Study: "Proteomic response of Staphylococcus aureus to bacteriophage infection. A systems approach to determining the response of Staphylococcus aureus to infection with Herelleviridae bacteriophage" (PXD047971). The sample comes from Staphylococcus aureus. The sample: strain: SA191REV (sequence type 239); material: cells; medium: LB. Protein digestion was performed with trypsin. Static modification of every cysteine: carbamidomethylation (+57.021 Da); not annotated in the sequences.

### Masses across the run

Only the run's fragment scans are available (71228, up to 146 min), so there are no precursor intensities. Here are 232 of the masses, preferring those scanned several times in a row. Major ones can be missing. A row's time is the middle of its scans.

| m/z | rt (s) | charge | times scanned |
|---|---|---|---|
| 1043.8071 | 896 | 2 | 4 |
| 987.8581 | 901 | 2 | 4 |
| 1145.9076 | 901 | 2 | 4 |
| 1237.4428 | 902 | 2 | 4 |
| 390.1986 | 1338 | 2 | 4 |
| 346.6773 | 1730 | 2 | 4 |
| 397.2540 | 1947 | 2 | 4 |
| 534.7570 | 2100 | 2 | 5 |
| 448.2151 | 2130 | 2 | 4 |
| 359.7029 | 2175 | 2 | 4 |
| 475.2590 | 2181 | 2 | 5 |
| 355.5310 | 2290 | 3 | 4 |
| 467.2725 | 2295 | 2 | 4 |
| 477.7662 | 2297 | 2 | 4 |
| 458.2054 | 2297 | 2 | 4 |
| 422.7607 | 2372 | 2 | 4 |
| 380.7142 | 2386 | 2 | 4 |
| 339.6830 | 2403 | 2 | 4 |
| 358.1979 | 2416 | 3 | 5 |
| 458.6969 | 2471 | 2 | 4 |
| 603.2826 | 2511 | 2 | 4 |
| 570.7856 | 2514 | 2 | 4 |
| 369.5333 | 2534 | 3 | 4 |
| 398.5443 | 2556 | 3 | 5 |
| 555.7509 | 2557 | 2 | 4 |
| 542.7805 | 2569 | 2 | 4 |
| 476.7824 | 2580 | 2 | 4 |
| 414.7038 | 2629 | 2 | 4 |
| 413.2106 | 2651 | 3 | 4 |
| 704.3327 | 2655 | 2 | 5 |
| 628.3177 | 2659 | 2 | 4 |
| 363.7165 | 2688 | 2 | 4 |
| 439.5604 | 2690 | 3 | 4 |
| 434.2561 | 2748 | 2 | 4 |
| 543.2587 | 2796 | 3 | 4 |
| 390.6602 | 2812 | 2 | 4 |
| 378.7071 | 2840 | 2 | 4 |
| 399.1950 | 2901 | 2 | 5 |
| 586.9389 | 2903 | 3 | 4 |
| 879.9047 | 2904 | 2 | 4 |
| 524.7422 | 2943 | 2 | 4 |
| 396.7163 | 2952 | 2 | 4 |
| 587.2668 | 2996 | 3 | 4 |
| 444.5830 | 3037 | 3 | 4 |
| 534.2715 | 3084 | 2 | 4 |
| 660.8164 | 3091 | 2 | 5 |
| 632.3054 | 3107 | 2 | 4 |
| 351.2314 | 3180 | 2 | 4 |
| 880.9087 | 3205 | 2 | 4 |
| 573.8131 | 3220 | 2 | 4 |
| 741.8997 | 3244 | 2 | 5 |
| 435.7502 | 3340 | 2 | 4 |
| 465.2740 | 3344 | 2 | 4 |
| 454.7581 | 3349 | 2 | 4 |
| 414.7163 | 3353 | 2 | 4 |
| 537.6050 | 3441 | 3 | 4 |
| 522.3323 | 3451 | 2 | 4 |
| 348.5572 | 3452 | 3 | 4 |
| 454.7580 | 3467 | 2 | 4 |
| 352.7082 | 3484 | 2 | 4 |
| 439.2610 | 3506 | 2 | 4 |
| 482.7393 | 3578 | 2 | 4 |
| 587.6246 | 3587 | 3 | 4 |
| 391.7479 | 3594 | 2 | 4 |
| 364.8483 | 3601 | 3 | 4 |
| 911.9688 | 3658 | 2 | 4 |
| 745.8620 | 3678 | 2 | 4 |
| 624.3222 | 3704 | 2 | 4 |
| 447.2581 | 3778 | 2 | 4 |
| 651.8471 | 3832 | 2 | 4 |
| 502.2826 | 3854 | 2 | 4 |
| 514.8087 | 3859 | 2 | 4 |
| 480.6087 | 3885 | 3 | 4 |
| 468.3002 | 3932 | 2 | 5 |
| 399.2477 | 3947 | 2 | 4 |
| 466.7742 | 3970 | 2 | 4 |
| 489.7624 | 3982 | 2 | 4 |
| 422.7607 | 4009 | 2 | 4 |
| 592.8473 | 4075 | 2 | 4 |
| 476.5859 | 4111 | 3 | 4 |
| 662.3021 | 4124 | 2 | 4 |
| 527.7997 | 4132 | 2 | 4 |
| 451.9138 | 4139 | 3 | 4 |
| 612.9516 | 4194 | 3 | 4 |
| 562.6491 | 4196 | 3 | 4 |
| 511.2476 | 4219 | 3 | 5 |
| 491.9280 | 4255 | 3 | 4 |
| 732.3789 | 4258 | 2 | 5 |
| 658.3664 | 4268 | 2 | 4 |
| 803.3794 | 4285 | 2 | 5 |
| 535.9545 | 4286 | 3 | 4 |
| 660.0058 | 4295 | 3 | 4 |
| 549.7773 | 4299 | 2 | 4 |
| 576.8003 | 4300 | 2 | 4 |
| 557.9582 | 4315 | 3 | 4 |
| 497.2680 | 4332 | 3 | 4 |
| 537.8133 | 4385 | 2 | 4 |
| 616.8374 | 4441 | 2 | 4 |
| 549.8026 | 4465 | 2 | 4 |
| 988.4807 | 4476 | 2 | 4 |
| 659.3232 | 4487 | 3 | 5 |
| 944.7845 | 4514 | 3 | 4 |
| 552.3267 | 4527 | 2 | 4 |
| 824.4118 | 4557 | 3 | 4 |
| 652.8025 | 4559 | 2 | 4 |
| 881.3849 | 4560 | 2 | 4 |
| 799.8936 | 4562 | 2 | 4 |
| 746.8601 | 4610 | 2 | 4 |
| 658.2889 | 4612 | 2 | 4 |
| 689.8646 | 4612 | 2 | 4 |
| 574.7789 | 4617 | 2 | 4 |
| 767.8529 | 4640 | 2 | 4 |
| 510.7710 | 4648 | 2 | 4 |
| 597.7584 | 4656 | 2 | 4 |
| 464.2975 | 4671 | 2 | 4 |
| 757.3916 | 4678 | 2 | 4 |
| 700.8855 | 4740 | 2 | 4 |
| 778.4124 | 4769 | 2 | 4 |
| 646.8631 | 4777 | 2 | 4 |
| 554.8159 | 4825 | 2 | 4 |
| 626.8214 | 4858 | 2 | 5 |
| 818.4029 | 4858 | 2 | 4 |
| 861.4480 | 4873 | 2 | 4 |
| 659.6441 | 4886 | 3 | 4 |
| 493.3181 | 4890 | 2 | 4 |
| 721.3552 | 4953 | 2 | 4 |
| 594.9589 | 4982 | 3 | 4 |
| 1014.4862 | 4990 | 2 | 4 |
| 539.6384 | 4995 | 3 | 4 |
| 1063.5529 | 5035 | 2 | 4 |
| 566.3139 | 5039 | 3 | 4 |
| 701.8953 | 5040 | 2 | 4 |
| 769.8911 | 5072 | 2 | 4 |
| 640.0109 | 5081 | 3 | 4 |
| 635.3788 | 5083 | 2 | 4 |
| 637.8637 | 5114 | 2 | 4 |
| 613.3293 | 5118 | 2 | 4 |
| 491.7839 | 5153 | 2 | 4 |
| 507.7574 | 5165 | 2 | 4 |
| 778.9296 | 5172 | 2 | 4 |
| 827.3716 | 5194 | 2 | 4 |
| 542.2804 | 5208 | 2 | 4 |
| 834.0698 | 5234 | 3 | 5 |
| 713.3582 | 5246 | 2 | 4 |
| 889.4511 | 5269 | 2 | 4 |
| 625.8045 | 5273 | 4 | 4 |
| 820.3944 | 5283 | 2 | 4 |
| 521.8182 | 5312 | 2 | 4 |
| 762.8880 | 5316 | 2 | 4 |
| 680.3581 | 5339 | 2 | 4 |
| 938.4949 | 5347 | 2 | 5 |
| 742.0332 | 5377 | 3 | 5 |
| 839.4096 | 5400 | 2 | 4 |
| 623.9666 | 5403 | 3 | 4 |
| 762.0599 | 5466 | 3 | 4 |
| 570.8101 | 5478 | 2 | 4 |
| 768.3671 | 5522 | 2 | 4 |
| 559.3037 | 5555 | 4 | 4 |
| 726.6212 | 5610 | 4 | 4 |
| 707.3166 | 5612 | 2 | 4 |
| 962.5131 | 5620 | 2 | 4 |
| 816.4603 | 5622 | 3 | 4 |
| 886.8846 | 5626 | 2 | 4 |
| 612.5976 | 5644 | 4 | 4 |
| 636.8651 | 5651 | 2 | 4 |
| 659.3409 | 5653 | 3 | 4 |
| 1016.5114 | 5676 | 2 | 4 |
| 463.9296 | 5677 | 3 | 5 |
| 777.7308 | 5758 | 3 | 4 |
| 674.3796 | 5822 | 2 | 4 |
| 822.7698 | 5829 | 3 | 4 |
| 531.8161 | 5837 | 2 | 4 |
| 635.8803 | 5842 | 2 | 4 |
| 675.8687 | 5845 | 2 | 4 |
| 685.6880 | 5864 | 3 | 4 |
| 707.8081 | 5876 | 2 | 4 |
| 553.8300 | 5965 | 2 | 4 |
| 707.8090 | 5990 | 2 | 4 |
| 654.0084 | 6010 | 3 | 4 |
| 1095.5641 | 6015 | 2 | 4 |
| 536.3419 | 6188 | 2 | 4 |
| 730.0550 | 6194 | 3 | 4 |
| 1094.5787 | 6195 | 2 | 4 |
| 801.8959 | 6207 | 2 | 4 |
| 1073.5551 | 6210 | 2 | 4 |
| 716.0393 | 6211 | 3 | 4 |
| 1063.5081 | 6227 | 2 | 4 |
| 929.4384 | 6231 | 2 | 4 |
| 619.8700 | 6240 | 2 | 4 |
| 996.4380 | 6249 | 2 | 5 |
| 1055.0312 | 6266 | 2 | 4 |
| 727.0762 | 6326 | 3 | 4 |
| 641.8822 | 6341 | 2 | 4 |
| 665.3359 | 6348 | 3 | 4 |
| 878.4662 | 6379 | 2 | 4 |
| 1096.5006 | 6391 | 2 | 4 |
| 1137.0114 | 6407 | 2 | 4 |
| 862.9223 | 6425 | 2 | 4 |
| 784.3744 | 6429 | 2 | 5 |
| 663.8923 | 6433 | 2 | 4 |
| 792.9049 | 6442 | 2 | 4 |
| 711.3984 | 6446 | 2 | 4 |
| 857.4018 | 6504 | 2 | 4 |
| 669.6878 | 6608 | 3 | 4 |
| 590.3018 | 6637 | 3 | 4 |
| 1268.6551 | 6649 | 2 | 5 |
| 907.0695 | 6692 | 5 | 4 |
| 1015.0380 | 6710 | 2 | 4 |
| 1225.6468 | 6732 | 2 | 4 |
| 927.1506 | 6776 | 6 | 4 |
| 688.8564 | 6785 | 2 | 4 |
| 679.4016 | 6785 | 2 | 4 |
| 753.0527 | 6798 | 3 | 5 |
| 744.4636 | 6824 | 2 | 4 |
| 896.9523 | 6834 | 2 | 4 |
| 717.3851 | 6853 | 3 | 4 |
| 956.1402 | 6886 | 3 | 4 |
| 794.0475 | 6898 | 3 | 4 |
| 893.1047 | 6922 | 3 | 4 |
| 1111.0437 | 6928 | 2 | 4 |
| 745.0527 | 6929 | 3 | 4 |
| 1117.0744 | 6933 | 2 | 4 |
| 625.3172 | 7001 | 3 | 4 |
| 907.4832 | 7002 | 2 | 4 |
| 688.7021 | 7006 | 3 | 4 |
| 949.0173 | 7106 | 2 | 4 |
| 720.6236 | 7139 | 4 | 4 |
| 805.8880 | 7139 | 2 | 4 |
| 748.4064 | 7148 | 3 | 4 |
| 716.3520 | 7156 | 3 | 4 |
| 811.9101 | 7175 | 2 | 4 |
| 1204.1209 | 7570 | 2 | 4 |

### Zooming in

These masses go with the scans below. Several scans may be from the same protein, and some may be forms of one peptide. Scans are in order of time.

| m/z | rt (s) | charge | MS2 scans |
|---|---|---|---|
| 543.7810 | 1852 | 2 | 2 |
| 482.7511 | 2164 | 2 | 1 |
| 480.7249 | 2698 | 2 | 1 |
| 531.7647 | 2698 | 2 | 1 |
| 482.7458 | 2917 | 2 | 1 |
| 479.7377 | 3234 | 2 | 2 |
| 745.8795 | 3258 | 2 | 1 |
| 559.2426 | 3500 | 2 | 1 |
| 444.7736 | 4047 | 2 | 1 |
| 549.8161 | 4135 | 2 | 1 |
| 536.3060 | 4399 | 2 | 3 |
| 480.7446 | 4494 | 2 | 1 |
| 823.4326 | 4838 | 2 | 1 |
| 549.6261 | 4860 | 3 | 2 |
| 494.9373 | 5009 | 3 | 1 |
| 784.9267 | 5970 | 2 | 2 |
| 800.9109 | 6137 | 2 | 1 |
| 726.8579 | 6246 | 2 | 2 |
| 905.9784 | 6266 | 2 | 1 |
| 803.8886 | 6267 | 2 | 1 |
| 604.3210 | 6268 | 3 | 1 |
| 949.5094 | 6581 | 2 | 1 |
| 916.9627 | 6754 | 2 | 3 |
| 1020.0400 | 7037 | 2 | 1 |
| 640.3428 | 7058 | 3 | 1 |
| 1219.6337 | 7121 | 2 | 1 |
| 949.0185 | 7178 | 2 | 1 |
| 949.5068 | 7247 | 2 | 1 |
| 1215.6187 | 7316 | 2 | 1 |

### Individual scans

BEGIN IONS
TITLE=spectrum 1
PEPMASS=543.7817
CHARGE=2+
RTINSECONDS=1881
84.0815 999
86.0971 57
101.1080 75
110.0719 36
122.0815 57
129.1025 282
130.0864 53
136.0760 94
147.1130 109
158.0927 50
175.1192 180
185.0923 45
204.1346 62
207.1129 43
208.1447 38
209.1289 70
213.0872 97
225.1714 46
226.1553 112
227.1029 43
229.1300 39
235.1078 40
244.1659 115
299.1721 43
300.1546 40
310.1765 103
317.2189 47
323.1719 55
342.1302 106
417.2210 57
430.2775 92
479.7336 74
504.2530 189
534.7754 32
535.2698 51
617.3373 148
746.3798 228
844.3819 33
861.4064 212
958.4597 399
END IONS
What it could be:
#1 KPDELSGGQR, confident
Source protein: Carnitine transport ATP-binding protein OpuCA (D7S40_10385, A0A641A6L9)
Annotated peaks:
m/z 84.0815: immonium K-NH3
m/z 958.4597: y9
m/z 746.3798: y7
m/z 861.4064: y8
m/z 504.2530: y5
m/z 175.1192: y1
m/z 617.3373: y6
m/z 226.1553: b2
m/z 342.1302: int(PDE)
m/z 213.0872: int(PD)
m/z 101.1080: a1
m/z 479.7336: y9^2
m/z 209.1289: b2-NH3
m/z 86.0971: immonium L/I
m/z 417.2210: y4
m/z 323.1719: b3-H2O
m/z 535.2698: prec-NH3^2
m/z 158.0927: y1-NH3
m/z 185.0923: int(PD-CO)
m/z 208.1447: b2-H2O
m/z 844.3819: y8-NH3
m/z 534.7754: prec-H2O^2

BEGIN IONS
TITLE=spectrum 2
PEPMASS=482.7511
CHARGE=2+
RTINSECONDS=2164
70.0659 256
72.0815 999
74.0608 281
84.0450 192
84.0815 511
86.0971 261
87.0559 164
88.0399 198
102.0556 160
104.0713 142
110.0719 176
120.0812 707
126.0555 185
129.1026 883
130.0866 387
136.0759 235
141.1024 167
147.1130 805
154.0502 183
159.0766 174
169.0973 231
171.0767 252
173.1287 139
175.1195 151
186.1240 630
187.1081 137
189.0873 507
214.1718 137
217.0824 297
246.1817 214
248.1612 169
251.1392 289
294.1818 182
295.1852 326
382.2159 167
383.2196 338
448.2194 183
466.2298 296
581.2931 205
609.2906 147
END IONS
What it could be:
#1 SEATNLTTK, fairly confident
Source protein: EMYY motif lipoprotein (BN1321_170074, A0A0U1MHJ4)
Annotated peaks:
m/z 129.1026: y1-H2O
m/z 147.1130: y1
m/z 84.0815: immonium K-NH3
m/z 189.0873: a2
m/z 130.0866: y1-NH3
m/z 217.0824: b2
m/z 74.0608: immonium T
m/z 86.0971: immonium L/I
m/z 84.0450: immonium E-H2O
m/z 248.1612: y2
m/z 87.0559: immonium N
m/z 102.0556: immonium E

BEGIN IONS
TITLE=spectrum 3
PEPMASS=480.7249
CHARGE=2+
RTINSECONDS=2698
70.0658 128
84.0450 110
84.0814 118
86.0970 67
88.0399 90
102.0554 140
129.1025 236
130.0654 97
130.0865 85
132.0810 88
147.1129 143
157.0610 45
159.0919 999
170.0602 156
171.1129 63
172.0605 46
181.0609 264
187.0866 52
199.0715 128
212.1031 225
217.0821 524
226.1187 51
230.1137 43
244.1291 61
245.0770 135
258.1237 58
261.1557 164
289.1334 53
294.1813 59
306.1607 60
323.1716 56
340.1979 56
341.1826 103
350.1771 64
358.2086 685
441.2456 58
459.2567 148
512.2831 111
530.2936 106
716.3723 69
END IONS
What it could be:
#1 DEWATPNK, confident
Source protein: D-alanyl carrier protein (dltC, P0C426)
Annotated peaks:
m/z 159.0919: immonium W
m/z 358.2086: y3
m/z 217.0821: a2
m/z 129.1025: y1-H2O
m/z 212.1031: int(PN)
m/z 261.1557: y2
m/z 459.2567: y4
m/z 147.1129: y1
m/z 102.0554: immonium E
m/z 245.0770: b2
m/z 70.0658: immonium P
m/z 84.0814: immonium K-NH3
m/z 512.2831: y5-H2O
m/z 84.0450: immonium E-H2O
m/z 530.2936: y5
m/z 341.1826: y3-NH3
m/z 88.0399: a1
m/z 130.0865: y1-NH3
m/z 716.3723: y6
m/z 350.1771: y6-NH3^2
m/z 244.1291: y2-NH3
m/z 258.1237: int(WA)
m/z 441.2456: y4-H2O
m/z 340.1979: y3-H2O

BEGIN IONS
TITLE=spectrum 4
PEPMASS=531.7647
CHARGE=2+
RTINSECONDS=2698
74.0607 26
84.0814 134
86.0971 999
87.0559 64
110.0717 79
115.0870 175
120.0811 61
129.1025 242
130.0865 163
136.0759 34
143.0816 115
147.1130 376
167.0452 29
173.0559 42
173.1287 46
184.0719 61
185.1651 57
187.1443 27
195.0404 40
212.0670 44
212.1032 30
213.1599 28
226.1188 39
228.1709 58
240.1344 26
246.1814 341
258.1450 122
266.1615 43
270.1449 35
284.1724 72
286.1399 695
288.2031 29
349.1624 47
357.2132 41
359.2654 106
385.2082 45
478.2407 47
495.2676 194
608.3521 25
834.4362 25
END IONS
What it could be:
#1 NNPQSEFVK, fairly confident
Source protein: Carnitine transport ATP-binding protein OpuCA (D7S40_10385, A0A641A6L9)
Annotated peaks:
m/z 147.1130: y1
m/z 246.1814: y2
m/z 129.1025: y1-H2O
m/z 130.0865: y1-NH3
m/z 84.0814: immonium K-NH3
m/z 87.0559: a1
m/z 120.0811: immonium F
m/z 228.1709: y2-H2O
m/z 212.0670: b2-NH3
m/z 834.4362: y7

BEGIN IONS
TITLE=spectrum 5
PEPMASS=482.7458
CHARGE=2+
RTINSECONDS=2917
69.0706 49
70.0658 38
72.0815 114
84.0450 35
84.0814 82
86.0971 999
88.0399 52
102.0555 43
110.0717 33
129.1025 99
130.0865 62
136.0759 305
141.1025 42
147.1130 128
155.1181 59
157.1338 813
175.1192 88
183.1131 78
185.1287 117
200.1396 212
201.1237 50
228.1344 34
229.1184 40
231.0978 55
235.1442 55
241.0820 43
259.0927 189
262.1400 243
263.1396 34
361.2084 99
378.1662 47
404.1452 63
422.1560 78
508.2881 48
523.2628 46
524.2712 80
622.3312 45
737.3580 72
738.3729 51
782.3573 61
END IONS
What it could be:
#1 NIDVYANR, confident
Source protein: 2-succinyl-5-enolpyruvyl-6-hydroxy-3-cyclohexene-1-carboxylate synthase (menD, Q99V50)
Annotated peaks:
m/z 86.0971: immonium L/I
m/z 136.0759: immonium Y
m/z 200.1396: a2
m/z 72.0815: immonium V
m/z 175.1192: y1
m/z 737.3580: y6
m/z 235.1442: int(VY-CO)
m/z 88.0399: immonium D
m/z 201.1237: int(ID-CO)
m/z 378.1662: int(DVY)
m/z 523.2628: y4
m/z 622.3312: y5
m/z 229.1184: int(ID)
m/z 228.1344: b2
m/z 263.1396: int(VY)

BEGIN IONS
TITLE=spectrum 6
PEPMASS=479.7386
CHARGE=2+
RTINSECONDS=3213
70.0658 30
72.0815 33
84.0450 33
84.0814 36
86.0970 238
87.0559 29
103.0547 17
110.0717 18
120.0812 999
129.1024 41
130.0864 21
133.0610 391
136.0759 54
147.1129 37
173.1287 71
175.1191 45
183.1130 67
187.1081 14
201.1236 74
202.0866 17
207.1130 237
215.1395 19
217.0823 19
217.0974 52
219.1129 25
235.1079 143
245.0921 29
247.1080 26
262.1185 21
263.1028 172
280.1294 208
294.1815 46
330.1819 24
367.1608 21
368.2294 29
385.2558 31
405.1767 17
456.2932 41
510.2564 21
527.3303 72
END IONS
What it could be:
#1 FNSVSEFK picked at isotope +1, tentative
Source protein: 2-succinyl-5-enolpyruvyl-6-hydroxy-3-cyclohexene-1-carboxylate synthase (menD, Q99V50), if the peptide is right
Annotated peaks:
m/z 120.0812: immonium F
m/z 294.1815: y2
m/z 129.1024: y1-H2O
m/z 147.1129: y1
m/z 84.0814: immonium K-NH3
m/z 84.0450: immonium E-H2O
m/z 72.0815: immonium V
m/z 245.0921: b2-NH3
m/z 87.0559: immonium N
m/z 262.1185: b2
m/z 130.0864: y1-NH3
m/z 510.2564: y4

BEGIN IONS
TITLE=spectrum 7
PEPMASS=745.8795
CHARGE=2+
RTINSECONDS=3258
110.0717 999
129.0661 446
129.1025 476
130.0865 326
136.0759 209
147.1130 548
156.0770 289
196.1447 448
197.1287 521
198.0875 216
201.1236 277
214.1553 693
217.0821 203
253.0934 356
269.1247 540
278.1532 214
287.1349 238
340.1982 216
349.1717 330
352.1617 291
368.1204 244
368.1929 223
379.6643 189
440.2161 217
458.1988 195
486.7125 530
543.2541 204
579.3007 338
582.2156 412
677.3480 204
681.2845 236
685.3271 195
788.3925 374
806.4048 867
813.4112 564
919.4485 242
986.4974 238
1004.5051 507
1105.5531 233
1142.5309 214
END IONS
What it could be:
#1 QITDINQTNISDK picked at isotope +1, leaning
Source protein: EMYY motif lipoprotein (BN1321_170074, A0A0U1MHJ4), if the peptide is right
Annotated peaks:
m/z 214.1553: a2
m/z 813.4112: b7
m/z 147.1130: y1
m/z 129.1025: y1-H2O
m/z 349.1717: y3
m/z 130.0865: y1-NH3
m/z 919.4485: y8
m/z 440.2161: b4-H2O
m/z 677.3480: y6
m/z 458.1988: int(NQTN)

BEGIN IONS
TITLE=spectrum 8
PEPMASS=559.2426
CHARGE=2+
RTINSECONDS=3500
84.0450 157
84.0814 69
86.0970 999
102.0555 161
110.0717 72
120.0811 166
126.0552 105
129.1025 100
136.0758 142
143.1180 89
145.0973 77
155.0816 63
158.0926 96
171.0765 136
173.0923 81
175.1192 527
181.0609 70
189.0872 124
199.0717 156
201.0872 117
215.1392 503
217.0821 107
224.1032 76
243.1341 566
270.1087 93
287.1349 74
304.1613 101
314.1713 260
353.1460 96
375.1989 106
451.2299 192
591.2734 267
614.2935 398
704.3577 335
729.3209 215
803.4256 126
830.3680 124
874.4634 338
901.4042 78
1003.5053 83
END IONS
What it could be:
#1 ESATDYFER, confident
Source protein: 2-succinyl-5-enolpyruvyl-6-hydroxy-3-cyclohexene-1-carboxylate synthase (menD, Q99V50)
Annotated peaks:
m/z 175.1192: y1
m/z 614.2935: y4
m/z 729.3209: y5
m/z 451.2299: y3
m/z 120.0811: immonium F
m/z 102.0555: a1
m/z 84.0450: immonium E-H2O
m/z 199.0717: b2-H2O
m/z 136.0758: immonium Y
m/z 830.3680: y6
m/z 189.0872: a2
m/z 217.0821: b2
m/z 304.1613: y2
m/z 158.0926: y1-NH3
m/z 270.1087: b3-H2O
m/z 901.4042: y7
m/z 287.1349: y2-NH3
Apparently also in the isolation window: IEAVLSEAER, 2+, precursor 558.80. Ions: b2 243.1341, b3 314.1713, y3 375.1989, y5 591.2734, y6 704.3577, y7 803.4256, y8 874.4634, y9 1003.5053

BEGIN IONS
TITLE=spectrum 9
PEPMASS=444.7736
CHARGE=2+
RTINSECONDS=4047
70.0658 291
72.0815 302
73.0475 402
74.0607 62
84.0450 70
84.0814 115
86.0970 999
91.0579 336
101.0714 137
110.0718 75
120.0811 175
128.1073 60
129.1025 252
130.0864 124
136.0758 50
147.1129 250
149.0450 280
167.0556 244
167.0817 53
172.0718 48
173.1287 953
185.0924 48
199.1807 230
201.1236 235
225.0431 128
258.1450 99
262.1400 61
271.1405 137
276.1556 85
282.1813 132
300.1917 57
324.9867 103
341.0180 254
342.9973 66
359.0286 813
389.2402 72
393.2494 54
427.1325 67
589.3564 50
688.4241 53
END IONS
What it could be:
#1 TVVSLLEK, confident
Source protein: ABC transporter ATP-binding protein (G0X55_07540, A0A6G4QMA8)
Annotated peaks:
m/z 86.0970: immonium L/I
m/z 173.1287: a2
m/z 72.0815: immonium V
m/z 129.1025: y1-H2O
m/z 147.1129: y1
m/z 201.1236: b2
m/z 282.1813: b3-H2O
m/z 130.0864: y1-NH3
m/z 84.0814: immonium K-NH3
m/z 258.1450: y2-H2O
m/z 276.1556: y2
m/z 389.2402: y3
m/z 84.0450: immonium E-H2O
m/z 74.0607: a1
m/z 300.1917: b3
m/z 688.4241: y6
m/z 589.3564: y5

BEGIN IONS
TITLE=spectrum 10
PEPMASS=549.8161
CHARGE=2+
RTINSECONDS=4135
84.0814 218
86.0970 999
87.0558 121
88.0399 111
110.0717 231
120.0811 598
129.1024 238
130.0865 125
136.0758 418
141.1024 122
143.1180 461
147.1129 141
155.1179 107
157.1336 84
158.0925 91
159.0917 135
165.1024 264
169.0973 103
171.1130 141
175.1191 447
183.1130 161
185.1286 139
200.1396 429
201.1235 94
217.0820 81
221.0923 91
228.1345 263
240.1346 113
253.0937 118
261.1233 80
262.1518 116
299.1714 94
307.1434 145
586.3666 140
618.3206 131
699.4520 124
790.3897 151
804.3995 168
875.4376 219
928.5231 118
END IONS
What it could be:
#1 AVNDINLAIR, fairly confident
Source protein: ABC transporter ATP-binding protein (G0X55_07540, A0A6G4QMA8)
Annotated peaks:
m/z 86.0970: immonium L/I
m/z 143.1180: a2
m/z 175.1191: y1
m/z 171.1130: b2
m/z 586.3666: y5
m/z 699.4520: y6
m/z 87.0558: immonium N
m/z 928.5231: y8
m/z 88.0399: immonium D
m/z 299.1714: int(NLA)
m/z 158.0925: y1-NH3

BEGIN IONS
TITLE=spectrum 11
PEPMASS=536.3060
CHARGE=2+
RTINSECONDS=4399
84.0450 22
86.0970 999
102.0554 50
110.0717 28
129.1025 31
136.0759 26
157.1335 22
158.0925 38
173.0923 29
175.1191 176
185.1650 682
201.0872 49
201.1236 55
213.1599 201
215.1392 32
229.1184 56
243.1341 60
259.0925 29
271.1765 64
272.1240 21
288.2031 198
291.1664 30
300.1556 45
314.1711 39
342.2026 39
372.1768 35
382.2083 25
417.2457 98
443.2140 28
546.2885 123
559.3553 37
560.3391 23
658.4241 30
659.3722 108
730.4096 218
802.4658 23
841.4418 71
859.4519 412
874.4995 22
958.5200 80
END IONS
What it could be:
#1 IVEALEELR, confident
Source protein: D-alanyl carrier protein (dltC, P0C426)
Annotated peaks:
m/z 86.0970: immonium L/I
m/z 185.1650: a2
m/z 859.4519: y7
m/z 730.4096: y6
m/z 213.1599: b2
m/z 288.2031: y2
m/z 175.1191: y1
m/z 546.2885: y4
m/z 659.3722: y5
m/z 417.2457: y3
m/z 958.5200: y8
m/z 841.4418: y7-H2O
m/z 271.1765: y2-NH3
m/z 243.1341: int(LE)
m/z 229.1184: int(VE)
m/z 201.1236: int(VE-CO)
m/z 102.0554: immonium E
m/z 201.0872: int(EA)
m/z 300.1556: int(VEA)
m/z 314.1711: int(EAL)
m/z 342.2026: b3
m/z 158.0925: y1-NH3
m/z 372.1768: int(LEE)
m/z 215.1392: int(LE-CO)
m/z 173.0923: int(EA-CO)
m/z 259.0925: int(EE)
m/z 443.2140: int(EALE)
m/z 84.0450: immonium E-H2O

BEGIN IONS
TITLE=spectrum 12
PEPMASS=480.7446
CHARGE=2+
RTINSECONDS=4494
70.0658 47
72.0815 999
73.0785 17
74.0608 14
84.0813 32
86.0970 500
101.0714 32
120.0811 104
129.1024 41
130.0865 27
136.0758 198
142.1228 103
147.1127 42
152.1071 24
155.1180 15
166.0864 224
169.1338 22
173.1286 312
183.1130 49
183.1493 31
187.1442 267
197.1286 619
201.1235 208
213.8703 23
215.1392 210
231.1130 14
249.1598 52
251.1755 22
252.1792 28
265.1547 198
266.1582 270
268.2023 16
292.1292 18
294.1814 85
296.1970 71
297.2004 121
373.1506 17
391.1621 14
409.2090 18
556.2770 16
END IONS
What it could be:
#1 LYQFDFK, confident
Source protein: 2-succinyl-5-enolpyruvyl-6-hydroxy-3-cyclohexene-1-carboxylate synthase (menD, Q99V50)
Annotated peaks:
m/z 86.0970: immonium L/I
m/z 136.0758: immonium Y
m/z 120.0811: immonium F
m/z 294.1814: y2
m/z 249.1598: a2
m/z 147.1127: y1
m/z 129.1024: y1-H2O
m/z 101.0714: immonium Q
m/z 84.0813: immonium K-NH3
m/z 130.0865: y1-NH3
m/z 409.2090: y3
m/z 556.2770: y4
m/z 391.1621: int(QFD)

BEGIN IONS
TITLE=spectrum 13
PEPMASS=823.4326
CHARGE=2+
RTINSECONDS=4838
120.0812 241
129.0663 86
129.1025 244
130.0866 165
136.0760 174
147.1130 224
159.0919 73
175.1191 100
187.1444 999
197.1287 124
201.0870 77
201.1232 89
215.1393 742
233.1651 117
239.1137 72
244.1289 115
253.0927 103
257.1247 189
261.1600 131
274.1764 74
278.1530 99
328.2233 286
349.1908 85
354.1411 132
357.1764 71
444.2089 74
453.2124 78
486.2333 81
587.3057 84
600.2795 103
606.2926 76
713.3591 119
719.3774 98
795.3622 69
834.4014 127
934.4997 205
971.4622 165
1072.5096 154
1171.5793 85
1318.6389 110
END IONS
What it could be:
#1 TIIFVTHDIQEAMK, confident
Source protein: Carnitine transport ATP-binding protein OpuCA (D7S40_10385, A0A641A6L9)
Annotated peaks:
m/z 187.1444: a2
m/z 215.1393: b2
m/z 328.2233: b3
m/z 129.1025: y1-H2O
m/z 120.0812: immonium F
m/z 147.1130: y1
m/z 971.4622: y8
m/z 130.0866: y1-NH3
m/z 1072.5096: y9
m/z 354.1411: int(THD)
m/z 261.1600: int(IF)
m/z 834.4014: y7
m/z 197.1287: b2-H2O
m/z 233.1651: int(IF-CO)
m/z 1318.6389: y11
m/z 253.0927: int(HD)
m/z 278.1530: y2
m/z 719.3774: y6
m/z 201.1232: int(VT)
m/z 349.1908: y3
m/z 1171.5793: y10
m/z 486.2333: y8^2
m/z 453.2124: int(VTHD)
m/z 201.0870: int(EA)
m/z 606.2926: y5
m/z 239.1137: int(TH)
m/z 357.1764: int(DIQ)

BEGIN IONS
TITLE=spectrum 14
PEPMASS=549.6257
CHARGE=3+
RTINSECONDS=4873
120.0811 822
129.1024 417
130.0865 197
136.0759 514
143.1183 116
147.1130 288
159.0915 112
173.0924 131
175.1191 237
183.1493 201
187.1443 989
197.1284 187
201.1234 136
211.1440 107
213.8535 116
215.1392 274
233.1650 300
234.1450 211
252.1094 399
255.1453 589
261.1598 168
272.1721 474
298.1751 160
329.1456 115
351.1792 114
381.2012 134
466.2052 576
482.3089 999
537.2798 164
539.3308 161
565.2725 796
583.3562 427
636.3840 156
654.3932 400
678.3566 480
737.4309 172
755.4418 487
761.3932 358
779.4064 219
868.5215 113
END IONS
What it could be:
#1 TIIFVTHDIQEAMK picked at isotope +1, tentative
#2 LSTVINM[Oxidation]KPEEIEK, doubtful
Source protein: Carnitine transport ATP-binding protein OpuCA (D7S40_10385, A0A641A6L9), if the peptide is right
Annotated peaks (best match):
m/z 187.1443: a2
m/z 120.0811: immonium F
m/z 129.1024: y1-H2O
m/z 147.1130: y1
m/z 215.1392: b2
m/z 130.0865: y1-NH3
m/z 197.1284: b2-H2O
m/z 329.1456: int(QEA)
m/z 351.1792: y6-H2O^2

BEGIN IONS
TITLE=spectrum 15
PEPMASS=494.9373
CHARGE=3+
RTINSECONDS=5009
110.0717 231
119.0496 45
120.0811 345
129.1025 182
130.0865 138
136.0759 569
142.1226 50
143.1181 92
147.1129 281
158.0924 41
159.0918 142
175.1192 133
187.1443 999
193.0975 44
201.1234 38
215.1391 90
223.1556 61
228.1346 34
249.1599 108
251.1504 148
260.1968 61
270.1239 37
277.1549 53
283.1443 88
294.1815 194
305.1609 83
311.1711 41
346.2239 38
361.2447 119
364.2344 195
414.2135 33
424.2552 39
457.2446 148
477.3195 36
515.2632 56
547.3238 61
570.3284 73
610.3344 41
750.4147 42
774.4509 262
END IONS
What it could be:
#1 LIHLSEGYIYFK, confident
Source protein: Carnitine transport ATP-binding protein OpuCA (D7S40_10385, A0A641A6L9)
Annotated peaks:
m/z 136.0759: immonium Y
m/z 120.0811: immonium F
m/z 147.1129: y1
m/z 110.0717: immonium H
m/z 364.2344: b3
m/z 294.1815: y2
m/z 129.1025: y1-H2O
m/z 457.2446: y3
m/z 251.1504: int(IH)
m/z 130.0865: y1-NH3
m/z 570.3284: y4
m/z 223.1556: int(IH-CO)
m/z 277.1549: y2-NH3
m/z 750.4147: b7
m/z 201.1234: int(LS)
m/z 346.2239: b3-H2O
m/z 477.3195: b4

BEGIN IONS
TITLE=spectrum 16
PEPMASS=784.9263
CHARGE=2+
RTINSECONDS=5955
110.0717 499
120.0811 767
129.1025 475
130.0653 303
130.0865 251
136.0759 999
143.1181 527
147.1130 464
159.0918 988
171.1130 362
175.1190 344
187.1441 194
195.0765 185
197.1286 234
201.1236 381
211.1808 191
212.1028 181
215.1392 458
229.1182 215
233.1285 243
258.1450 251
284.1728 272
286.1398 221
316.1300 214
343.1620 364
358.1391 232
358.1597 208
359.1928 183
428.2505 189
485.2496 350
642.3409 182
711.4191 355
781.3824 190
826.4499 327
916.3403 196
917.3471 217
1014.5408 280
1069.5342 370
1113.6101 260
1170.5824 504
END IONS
What it could be:
#1 GIDGIVSTALGMAVHK, confident
Source protein: 2-succinyl-5-enolpyruvyl-6-hydroxy-3-cyclohexene-1-carboxylate synthase (menD, Q99V50)
Annotated peaks:
m/z 143.1181: a2
m/z 110.0717: immonium H
m/z 129.1025: y1-H2O
m/z 147.1130: y1
m/z 343.1620: b4
m/z 171.1130: b2
m/z 1014.5408: y10
m/z 284.1728: y2
m/z 1113.6101: y11
m/z 130.0865: y1-NH3
m/z 258.1450: a3
m/z 286.1398: b3
m/z 359.1928: int(VSTA)
m/z 642.3409: b7

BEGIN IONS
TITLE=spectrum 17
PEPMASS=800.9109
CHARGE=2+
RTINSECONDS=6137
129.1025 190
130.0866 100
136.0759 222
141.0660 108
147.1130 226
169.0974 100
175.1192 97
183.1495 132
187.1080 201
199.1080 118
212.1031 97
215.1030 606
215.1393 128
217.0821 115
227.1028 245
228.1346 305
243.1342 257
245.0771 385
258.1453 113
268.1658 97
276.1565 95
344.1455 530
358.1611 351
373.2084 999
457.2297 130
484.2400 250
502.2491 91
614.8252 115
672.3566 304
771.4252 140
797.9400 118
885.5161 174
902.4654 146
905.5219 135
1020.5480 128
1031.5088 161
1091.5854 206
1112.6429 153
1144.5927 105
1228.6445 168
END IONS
What it could be:
#1 VDELLEMVGLEPEK, confident
Source protein: Carnitine transport ATP-binding protein OpuCA (D7S40_10385, A0A641A6L9)
Annotated peaks:
m/z 373.2084: y3
m/z 215.1030: b2
m/z 344.1455: b3
m/z 245.0771: int(DE)
m/z 358.1611: int(DEL)
m/z 672.3566: y6
m/z 243.1342: int(EL)
m/z 484.2400: y4-H2O
m/z 227.1028: int(EP)
m/z 147.1130: y1
m/z 187.1080: a2
m/z 129.1025: y1-H2O
m/z 1031.5088: y9
m/z 902.4654: y8
m/z 771.4252: y7
m/z 457.2297: b4
m/z 215.1393: int(EL-CO)
m/z 199.1080: int(EP-CO)
m/z 217.0821: int(DE-CO)
m/z 258.1453: y2-H2O
m/z 1144.5927: y10
m/z 130.0866: y1-NH3
m/z 276.1565: y2
m/z 502.2491: y4

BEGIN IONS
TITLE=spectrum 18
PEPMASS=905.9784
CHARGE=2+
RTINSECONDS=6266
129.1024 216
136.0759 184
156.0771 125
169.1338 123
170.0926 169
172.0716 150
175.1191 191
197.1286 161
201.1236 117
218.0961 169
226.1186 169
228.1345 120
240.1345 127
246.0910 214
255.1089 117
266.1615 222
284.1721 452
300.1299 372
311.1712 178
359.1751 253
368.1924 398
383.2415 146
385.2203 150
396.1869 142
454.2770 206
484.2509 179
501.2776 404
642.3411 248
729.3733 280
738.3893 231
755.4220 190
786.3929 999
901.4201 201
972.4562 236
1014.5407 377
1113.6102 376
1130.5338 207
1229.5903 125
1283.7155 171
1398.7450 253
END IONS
Against scan 16, this peptide measures about 242.10 Da heavier. Shared peaks include scan 16's y2, y10 and y11.
What it could be:
#1 GANGIDGIVSTALGMAVHK, confident
Source protein: 2-succinyl-5-enolpyruvyl-6-hydroxy-3-cyclohexene-1-carboxylate synthase (menD, Q99V50)
Annotated peaks:
m/z 284.1721: y2
m/z 1014.5407: y10
m/z 1113.6102: y11
m/z 300.1299: b4
m/z 1398.7450: y14
m/z 642.3411: y6
m/z 738.3893: y7-NH3
m/z 266.1615: y2-H2O
m/z 129.1024: y1-H2O
m/z 454.2770: y4
m/z 755.4220: y7
m/z 1283.7155: y13
m/z 383.2415: y3
m/z 396.1869: b5-NH3
Apparently also in the isolation window: NMITGAAQM[Oxidation]DGGILVVSAADGPMPQTR, 3+, precursor 906.44. Ions: y1 175.1191, b2 246.0910, b3 359.1751, y4 501.2776, y6 729.3733, y7 786.3929, y8 901.4201, y9 972.4562, y11 1130.5338, y12 1229.5903

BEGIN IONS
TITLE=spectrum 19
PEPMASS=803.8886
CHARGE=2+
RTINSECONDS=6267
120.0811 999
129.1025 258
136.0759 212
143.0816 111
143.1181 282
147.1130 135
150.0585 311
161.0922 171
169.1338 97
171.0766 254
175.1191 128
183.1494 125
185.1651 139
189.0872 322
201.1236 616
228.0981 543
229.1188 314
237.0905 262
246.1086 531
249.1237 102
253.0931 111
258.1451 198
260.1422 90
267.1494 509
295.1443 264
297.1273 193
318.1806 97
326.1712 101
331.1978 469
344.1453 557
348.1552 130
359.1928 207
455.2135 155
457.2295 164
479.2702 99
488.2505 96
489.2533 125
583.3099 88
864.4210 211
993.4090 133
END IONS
What it could be:
#1 DLDIMKPIDEVTSM, leaning
Source protein: Carnitine transport ATP-binding protein OpuCA (D7S40_10385, A0A641A6L9), if the peptide is right
Annotated peaks:
m/z 201.1236: a2
m/z 344.1453: b3
m/z 229.1188: b2
m/z 150.0585: y1
m/z 237.0905: y2
m/z 457.2295: b4
m/z 455.2135: int(PIDE)
m/z 326.1712: int(PID)
m/z 488.2505: int(DIMK)

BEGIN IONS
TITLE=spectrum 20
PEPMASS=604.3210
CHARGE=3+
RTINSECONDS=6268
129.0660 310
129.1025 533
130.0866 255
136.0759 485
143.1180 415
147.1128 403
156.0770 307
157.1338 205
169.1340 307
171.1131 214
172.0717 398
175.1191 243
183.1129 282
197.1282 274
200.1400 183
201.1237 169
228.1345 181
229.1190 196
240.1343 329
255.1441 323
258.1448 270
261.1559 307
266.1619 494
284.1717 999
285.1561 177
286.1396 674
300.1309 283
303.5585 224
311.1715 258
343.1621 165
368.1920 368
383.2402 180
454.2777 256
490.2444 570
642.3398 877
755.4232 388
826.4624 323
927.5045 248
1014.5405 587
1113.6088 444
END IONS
Same neutral mass as scan 18, at another charge and at about the same time. The peaks in common include scan 18's b4, y2, y3, y4, y6, y7, y10 and y11.
What it could be:
#1 GANGIDGIVSTALGMAVHK, confident
Source protein: 2-succinyl-5-enolpyruvyl-6-hydroxy-3-cyclohexene-1-carboxylate synthase (menD, Q99V50)
Annotated peaks:
m/z 284.1717: y2
m/z 642.3398: y6
m/z 286.1396: int(GID)
m/z 1014.5405: y10
m/z 129.1025: y1-H2O
m/z 266.1619: y2-H2O
m/z 1113.6088: y11
m/z 147.1128: y1
m/z 755.4232: y7
m/z 826.4624: y8
m/z 129.0660: b2
m/z 300.1309: b4
m/z 454.2777: y4
m/z 130.0866: y1-NH3
m/z 927.5045: y9
m/z 383.2402: y3
m/z 285.1561: int(NGI)
m/z 343.1621: int(GIDG)

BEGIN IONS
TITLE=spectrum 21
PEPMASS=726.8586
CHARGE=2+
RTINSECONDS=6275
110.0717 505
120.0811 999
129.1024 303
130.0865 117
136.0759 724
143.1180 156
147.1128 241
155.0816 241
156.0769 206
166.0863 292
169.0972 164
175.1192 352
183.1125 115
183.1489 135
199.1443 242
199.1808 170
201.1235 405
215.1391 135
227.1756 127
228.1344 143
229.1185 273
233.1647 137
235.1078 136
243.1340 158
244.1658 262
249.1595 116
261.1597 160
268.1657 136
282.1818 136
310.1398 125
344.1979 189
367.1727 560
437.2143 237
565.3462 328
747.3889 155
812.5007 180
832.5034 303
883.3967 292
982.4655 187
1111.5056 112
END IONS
What it could be:
#1 LDIEVSIMDFDR, confident
Source protein: D-alanyl carrier protein (dltC, P0C426)
Annotated peaks:
m/z 120.0811: immonium F
m/z 201.1235: a2
m/z 175.1192: y1
m/z 883.3967: y7
m/z 229.1185: b2
m/z 437.2143: y3
m/z 982.4655: y8
m/z 1111.5056: y9

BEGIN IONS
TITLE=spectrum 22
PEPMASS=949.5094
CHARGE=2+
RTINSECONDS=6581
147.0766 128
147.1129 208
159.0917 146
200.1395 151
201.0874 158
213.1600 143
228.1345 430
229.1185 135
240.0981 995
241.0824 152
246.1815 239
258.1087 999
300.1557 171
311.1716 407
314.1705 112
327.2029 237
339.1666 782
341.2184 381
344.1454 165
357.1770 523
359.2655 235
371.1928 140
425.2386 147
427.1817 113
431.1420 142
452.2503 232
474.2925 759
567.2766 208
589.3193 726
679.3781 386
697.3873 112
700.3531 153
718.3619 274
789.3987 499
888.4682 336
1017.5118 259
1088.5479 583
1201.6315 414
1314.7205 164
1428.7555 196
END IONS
What it could be:
#1 EQVLNLLAEVAEN[Deamidated]DIVK, confident
Source protein: D-alanyl carrier protein (dltC, P0C426)
Annotated peaks:
m/z 258.1087: b2
m/z 240.0981: b2-H2O
m/z 339.1666: b3-H2O
m/z 474.2925: y4
m/z 589.3193: y5
m/z 1088.5479: y10
m/z 357.1770: b3
m/z 789.3987: y7
m/z 228.1345: int(QV)
m/z 1201.6315: y11
m/z 679.3781: b6-H2O
m/z 341.2184: int(QVL)
m/z 888.4682: y8
m/z 718.3619: y6
m/z 1017.5118: y9
m/z 246.1815: y2
m/z 327.2029: int(VLN)
m/z 359.2655: y3
m/z 452.2503: b4-H2O
m/z 567.2766: b5-NH3
m/z 147.1129: y1
m/z 1428.7555: y13
m/z 300.1557: int(AEV)
m/z 344.1454: int(N[Deamidated]DI)
m/z 1314.7205: y12
m/z 201.0874: int(AE)
m/z 700.3531: y6-H2O
m/z 241.0824: b2-NH3
m/z 200.1395: int(QV-CO)
m/z 213.1600: int(VL)
m/z 431.1420: int(AEN[Deamidated]D)
m/z 371.1928: int(AEVA)
m/z 229.1185: int(EV)
m/z 314.1705: int(LAE)
m/z 697.3873: b6

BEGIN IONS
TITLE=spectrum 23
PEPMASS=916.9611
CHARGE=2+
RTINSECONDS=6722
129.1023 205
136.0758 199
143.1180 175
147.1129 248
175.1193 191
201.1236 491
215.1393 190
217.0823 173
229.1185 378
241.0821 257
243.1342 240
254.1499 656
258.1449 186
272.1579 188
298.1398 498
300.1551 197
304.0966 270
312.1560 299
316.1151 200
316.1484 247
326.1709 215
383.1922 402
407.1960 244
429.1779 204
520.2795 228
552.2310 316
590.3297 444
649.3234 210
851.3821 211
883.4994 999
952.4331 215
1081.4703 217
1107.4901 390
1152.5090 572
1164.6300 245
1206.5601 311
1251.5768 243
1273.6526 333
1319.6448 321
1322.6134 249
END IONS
What it could be:
#1 DISMIFQDPLSSLNPR, leaning
Source protein: ABC transporter ATP-binding protein (G0X55_07540, A0A6G4QMA8), if the peptide is right
Annotated peaks:
m/z 883.4994: y8
m/z 298.1398: b3-H2O
m/z 201.1236: a2
m/z 229.1185: b2
m/z 1273.6526: y11
m/z 316.1484: b3
m/z 326.1709: int(DPL)
m/z 429.1779: b4-H2O
m/z 175.1193: y1

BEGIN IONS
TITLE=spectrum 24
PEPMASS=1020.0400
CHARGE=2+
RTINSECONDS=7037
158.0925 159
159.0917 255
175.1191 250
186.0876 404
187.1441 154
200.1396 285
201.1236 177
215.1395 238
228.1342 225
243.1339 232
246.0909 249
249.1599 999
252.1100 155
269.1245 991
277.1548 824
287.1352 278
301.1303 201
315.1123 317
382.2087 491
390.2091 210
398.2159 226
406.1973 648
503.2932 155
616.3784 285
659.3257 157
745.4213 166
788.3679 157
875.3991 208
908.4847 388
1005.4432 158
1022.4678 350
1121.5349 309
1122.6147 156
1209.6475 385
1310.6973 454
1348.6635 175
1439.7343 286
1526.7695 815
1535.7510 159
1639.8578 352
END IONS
What it could be:
#1 NATLLSETSTIYELITNR, confident
Source protein: 2-succinyl-5-enolpyruvyl-6-hydroxy-3-cyclohexene-1-carboxylate synthase (menD, Q99V50)
Annotated peaks:
m/z 269.1245: b3-H2O
m/z 1526.7695: y13
m/z 382.2087: b4-H2O
m/z 1310.6973: y11
m/z 186.0876: b2
m/z 908.4847: y7
m/z 1209.6475: y10
m/z 1639.8578: y14
m/z 1439.7343: y12
m/z 616.3784: y5
m/z 287.1352: b3
m/z 175.1191: y1
m/z 215.1395: int(TL)
m/z 243.1339: int(EL)
m/z 390.2091: y3
m/z 201.1236: int(LS)
m/z 745.4213: y6
m/z 158.0925: a2
m/z 1122.6147: y9
m/z 503.2932: y4
m/z 187.1441: int(TL-CO)
Apparently also in the isolation window: YLEVWNLVFSEFNHNK, 2+, precursor 1020.00. Ions: b2 277.1548, y3 398.2159, b3 406.1973, y5 659.3257, y6 788.3679, y7 875.3991, y8 1022.4678, y9 1121.5349, y11 1348.6635

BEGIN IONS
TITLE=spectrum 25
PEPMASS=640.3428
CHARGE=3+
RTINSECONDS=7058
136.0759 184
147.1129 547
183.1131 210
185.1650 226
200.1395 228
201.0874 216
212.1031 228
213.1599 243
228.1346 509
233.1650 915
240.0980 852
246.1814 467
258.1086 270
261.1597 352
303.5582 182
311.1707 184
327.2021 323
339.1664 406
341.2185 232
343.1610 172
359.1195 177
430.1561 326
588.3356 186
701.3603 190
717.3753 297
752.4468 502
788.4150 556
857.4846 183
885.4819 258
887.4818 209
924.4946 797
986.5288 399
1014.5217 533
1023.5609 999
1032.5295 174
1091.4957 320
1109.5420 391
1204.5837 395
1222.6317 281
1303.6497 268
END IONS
Against scan 22, the neutral mass is about 21.00 Da heavier. Shared peaks include scan 22's b2, y1 and y2. Shifted by that mass: that scan's y10 to 1109.5420, y11 to 1222.6317.
What it could be:
#1 EQVLNLLAEVAENDIVK, carrying a sodium ion in place of a proton (+21.982 Da) at an undetermined site, fairly confident
Source protein: D-alanyl carrier protein (dltC, P0C426)
Annotated peaks:
m/z 240.0980: b2-H2O
m/z 788.4150: y7
m/z 147.1129: y1
m/z 1014.5217: b9-H2O
m/z 246.1814: y2
m/z 339.1664: b3-H2O
m/z 1109.5420: y10
m/z 430.1561: int(AEND)
m/z 327.2021: int(VLN)
m/z 717.3753: y6
m/z 1222.6317: y11
m/z 258.1086: b2
m/z 341.2185: int(QVL)
m/z 887.4818: y8
m/z 588.3356: y5
m/z 359.1195: int(END)
m/z 1032.5295: b9
m/z 343.1610: int(NDI)

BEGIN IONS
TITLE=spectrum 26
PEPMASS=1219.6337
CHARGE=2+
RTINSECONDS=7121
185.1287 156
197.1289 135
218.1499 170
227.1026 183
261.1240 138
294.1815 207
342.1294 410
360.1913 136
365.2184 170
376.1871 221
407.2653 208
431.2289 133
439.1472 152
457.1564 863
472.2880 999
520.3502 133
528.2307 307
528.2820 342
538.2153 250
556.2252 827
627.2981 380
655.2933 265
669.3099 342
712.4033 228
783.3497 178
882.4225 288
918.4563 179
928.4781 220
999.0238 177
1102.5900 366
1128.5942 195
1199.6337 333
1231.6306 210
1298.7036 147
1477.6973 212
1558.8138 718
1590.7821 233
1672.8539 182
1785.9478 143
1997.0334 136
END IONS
What it could be:
#1 ALAADPPVILMDEPFSALDPISR, fairly confident
Source protein: Carnitine transport ATP-binding protein OpuCA (D7S40_10385, A0A641A6L9)
Annotated peaks:
m/z 472.2880: y4
m/z 342.1294: int(DEP)
m/z 1102.5900: y10
m/z 1590.7821: y14
m/z 1477.6973: y13
m/z 1231.6306: y11
m/z 407.2653: int(PPVI)
m/z 294.1815: int(PPV)
m/z 999.0238: y18^2
m/z 185.1287: b2
m/z 1997.0334: y18
m/z 520.3502: int(PPVIL)

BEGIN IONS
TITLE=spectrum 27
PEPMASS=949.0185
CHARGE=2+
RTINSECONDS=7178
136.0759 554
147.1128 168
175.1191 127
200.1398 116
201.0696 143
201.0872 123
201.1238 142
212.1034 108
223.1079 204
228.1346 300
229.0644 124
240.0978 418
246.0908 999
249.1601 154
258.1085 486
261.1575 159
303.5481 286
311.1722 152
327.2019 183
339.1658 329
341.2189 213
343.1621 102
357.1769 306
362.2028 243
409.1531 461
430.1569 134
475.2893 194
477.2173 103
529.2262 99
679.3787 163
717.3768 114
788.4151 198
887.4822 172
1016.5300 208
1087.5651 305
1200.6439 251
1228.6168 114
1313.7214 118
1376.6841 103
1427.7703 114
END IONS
Compared with scan 22, the neutral mass is about 0.98 Da lighter. The peaks in common include that scan's b2, b3 and y1. Moved by the same mass: that scan's y6 to 717.3768, y7 to 788.4151, y8 to 887.4822, y9 to 1016.5300, y10 to 1087.5651.
What it could be:
#1 EQVLNLLAEVAENDIVK, confident
Source protein: D-alanyl carrier protein (dltC, P0C426)
Annotated peaks:
m/z 258.1085: b2
m/z 240.0978: b2-H2O
m/z 339.1658: b3-H2O
m/z 357.1769: b3
m/z 1087.5651: y10
m/z 1200.6439: y11
m/z 341.2189: int(QVL)
m/z 1016.5300: y9
m/z 788.4151: y7
m/z 327.2019: int(VLN)
m/z 887.4822: y8
m/z 147.1128: y1
m/z 679.3787: b6-H2O
m/z 430.1569: int(AEND)
m/z 1313.7214: y12
m/z 717.3768: y6
m/z 1427.7703: y13
m/z 343.1621: int(NDI)

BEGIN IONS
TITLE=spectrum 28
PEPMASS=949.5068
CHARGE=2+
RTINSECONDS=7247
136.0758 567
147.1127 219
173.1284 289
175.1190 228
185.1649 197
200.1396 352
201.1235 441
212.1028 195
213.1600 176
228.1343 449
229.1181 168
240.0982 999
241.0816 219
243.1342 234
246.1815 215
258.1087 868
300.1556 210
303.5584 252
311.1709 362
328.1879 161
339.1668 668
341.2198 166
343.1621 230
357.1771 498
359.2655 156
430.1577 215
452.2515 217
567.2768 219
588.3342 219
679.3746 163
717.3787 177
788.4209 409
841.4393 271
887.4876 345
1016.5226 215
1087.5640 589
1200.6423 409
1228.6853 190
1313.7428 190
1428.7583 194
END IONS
The same precursor as scan 22, but 11 min later. A modification may sit on another residue here, which would move the fragments between the two sites. Recurring here: scan 22's b2, b3, y1, y2, y3 and y13.
What it could be:
#1 EQVLN[Deamidated]LLAEVAENDIVK, confident
Source protein: D-alanyl carrier protein (dltC, P0C426)
Annotated peaks:
m/z 240.0982: b2-H2O
m/z 258.1087: b2
m/z 339.1668: b3-H2O
m/z 1087.5640: y10
m/z 357.1771: b3
m/z 228.1343: int(QV)
m/z 201.1235: int(LN[Deamidated]-CO)
m/z 788.4209: y7
m/z 1200.6423: y11
m/z 200.1396: int(QV-CO)
m/z 887.4876: y8
m/z 343.1621: int(NDI)
m/z 241.0816: b2-NH3
m/z 567.2768: b5-H2O
m/z 147.1127: y1
m/z 588.3342: y5
m/z 452.2515: b4-H2O
m/z 1016.5226: y9
m/z 430.1577: int(AEND)
m/z 246.1815: y2
m/z 300.1556: int(AEV)
m/z 185.1649: int(VL-CO)
m/z 1428.7583: y13
m/z 1313.7428: y12
m/z 717.3787: y6
m/z 213.1600: int(VL)
m/z 229.1181: int(LN[Deamidated])
m/z 341.2198: int(QVL)
m/z 328.1879: int(VLN[Deamidated])
m/z 359.2655: y3

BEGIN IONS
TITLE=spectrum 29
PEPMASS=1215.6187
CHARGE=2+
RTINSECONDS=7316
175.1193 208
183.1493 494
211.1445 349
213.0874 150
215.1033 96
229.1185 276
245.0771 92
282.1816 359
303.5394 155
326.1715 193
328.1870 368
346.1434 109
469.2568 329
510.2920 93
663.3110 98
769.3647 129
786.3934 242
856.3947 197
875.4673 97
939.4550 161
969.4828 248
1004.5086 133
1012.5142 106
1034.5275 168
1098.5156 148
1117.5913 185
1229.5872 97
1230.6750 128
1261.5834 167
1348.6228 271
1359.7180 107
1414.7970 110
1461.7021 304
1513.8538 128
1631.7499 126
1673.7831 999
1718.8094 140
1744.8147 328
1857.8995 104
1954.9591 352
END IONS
What it could be:
#1 IDVFPIAPDISYEISANDFFR picked at isotope +1, fairly confident
Source protein: 2-succinyl-5-enolpyruvyl-6-hydroxy-3-cyclohexene-1-carboxylate synthase (menD, Q99V50)
Annotated peaks:
m/z 1673.7831: y14
m/z 183.1493: int(PI-CO)
m/z 328.1870: b3
m/z 282.1816: int(PIA)
m/z 1954.9591: y17
m/z 211.1445: int(PI)
m/z 469.2568: y3
m/z 1744.8147: y15
m/z 1461.7021: y12
m/z 229.1185: b2
m/z 1348.6228: y11
m/z 969.4828: y8
m/z 175.1193: y1
m/z 856.3947: y7
m/z 326.1715: int(PDI)
m/z 1261.5834: y10
m/z 213.0874: int(PD)
m/z 1098.5156: y9
m/z 769.3647: y6
m/z 1857.8995: y16
m/z 215.1033: int(DV)

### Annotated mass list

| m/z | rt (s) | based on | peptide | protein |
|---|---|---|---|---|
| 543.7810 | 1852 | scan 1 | KPDELSGGQR | Carnitine transport ATP-binding protein OpuCA (A0A641A6L9) |
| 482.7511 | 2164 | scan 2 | SEATNLTTK | EMYY motif lipoprotein (A0A0U1MHJ4) |
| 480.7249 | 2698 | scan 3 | DEWATPNK | dltC |
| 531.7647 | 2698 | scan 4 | NNPQSEFVK | Carnitine transport ATP-binding protein OpuCA (A0A641A6L9) |
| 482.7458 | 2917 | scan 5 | NIDVYANR | menD |
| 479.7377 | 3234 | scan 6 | FNSVSEFK picked at isotope +1 (uncertain) | menD, if the peptide is right |
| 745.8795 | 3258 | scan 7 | QITDINQTNISDK picked at isotope +1 (uncertain) | EMYY motif lipoprotein (A0A0U1MHJ4), if the peptide is right |
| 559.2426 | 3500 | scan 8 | ESATDYFER | menD |
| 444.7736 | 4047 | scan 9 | TVVSLLEK | ABC transporter ATP-binding protein (A0A6G4QMA8) |
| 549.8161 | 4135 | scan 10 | AVNDINLAIR | ABC transporter ATP-binding protein (A0A6G4QMA8) |
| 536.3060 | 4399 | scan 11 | IVEALEELR | dltC |
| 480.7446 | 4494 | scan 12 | LYQFDFK | menD |
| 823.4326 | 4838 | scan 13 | TIIFVTHDIQEAMK | Carnitine transport ATP-binding protein OpuCA (A0A641A6L9) |
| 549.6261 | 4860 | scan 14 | TIIFVTHDIQEAMK picked at isotope +1 (only a guess) | Carnitine transport ATP-binding protein OpuCA (A0A641A6L9), if the peptide is right |
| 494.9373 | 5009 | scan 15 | LIHLSEGYIYFK | Carnitine transport ATP-binding protein OpuCA (A0A641A6L9) |
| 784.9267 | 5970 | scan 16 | GIDGIVSTALGMAVHK | menD |
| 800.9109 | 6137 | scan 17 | VDELLEMVGLEPEK | Carnitine transport ATP-binding protein OpuCA (A0A641A6L9) |
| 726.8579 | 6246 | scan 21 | LDIEVSIMDFDR | dltC |
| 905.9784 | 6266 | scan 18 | GANGIDGIVSTALGMAVHK | menD |
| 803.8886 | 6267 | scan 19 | DLDIMKPIDEVTSM (uncertain) | Carnitine transport ATP-binding protein OpuCA (A0A641A6L9), if the peptide is right |
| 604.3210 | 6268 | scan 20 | GANGIDGIVSTALGMAVHK | menD |
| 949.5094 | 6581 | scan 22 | EQVLNLLAEVAEN[Deamidated]DIVK | dltC |
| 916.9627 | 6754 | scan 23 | DISMIFQDPLSSLNPR (uncertain) | ABC transporter ATP-binding protein (A0A6G4QMA8), if the peptide is right |
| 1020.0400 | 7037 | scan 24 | NATLLSETSTIYELITNR | menD |
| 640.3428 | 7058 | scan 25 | EQVLNLLAEVAENDIVK + a sodium ion in place of a proton (+21.982 Da) (site open) | dltC |
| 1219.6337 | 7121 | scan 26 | ALAADPPVILMDEPFSALDPISR | Carnitine transport ATP-binding protein OpuCA (A0A641A6L9) |
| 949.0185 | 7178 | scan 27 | EQVLNLLAEVAENDIVK | dltC |
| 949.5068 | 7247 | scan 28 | EQVLN[Deamidated]LLAEVAENDIVK | dltC |
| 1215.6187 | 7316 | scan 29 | IDVFPIAPDISYEISANDFFR picked at isotope +1 | menD |

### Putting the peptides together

- Scans 1, 4, 13, 15, 17 and 26: 6 peptides of Carnitine transport ATP-binding protein OpuCA (D7S40_10385, A0A641A6L9). These scans cover residues 50-61, 114-127, 132-141, 149-171, 188-201 and 225-233 of its 325 residues. Scans 14 and 19 may belong here too.
- Scans 3, 11, 21, 22, 25, 27 and 28: 4 peptides of D-alanyl carrier protein (dltC, P0C426). These scans cover residues 5-21 and 50-78 of its 78 residues.
- Scans 5, 8, 12, 16, 18, 20, 24 and 29: 7 peptides of 2-succinyl-5-enolpyruvyl-6-hydroxy-3-cyclohexene-1-carboxylate synthase (menD, Q99V50). These scans cover residues 310-330, 404-430, 478-486, 502-508 and 518-535 of its 557 residues. Scan 6 may belong here too.
- Scans 9 and 10: 2 peptides of ABC transporter ATP-binding protein (G0X55_07540, A0A6G4QMA8). These scans cover residues 301-310 and 405-412 of its 535 residues. Scan 23 may belong here too.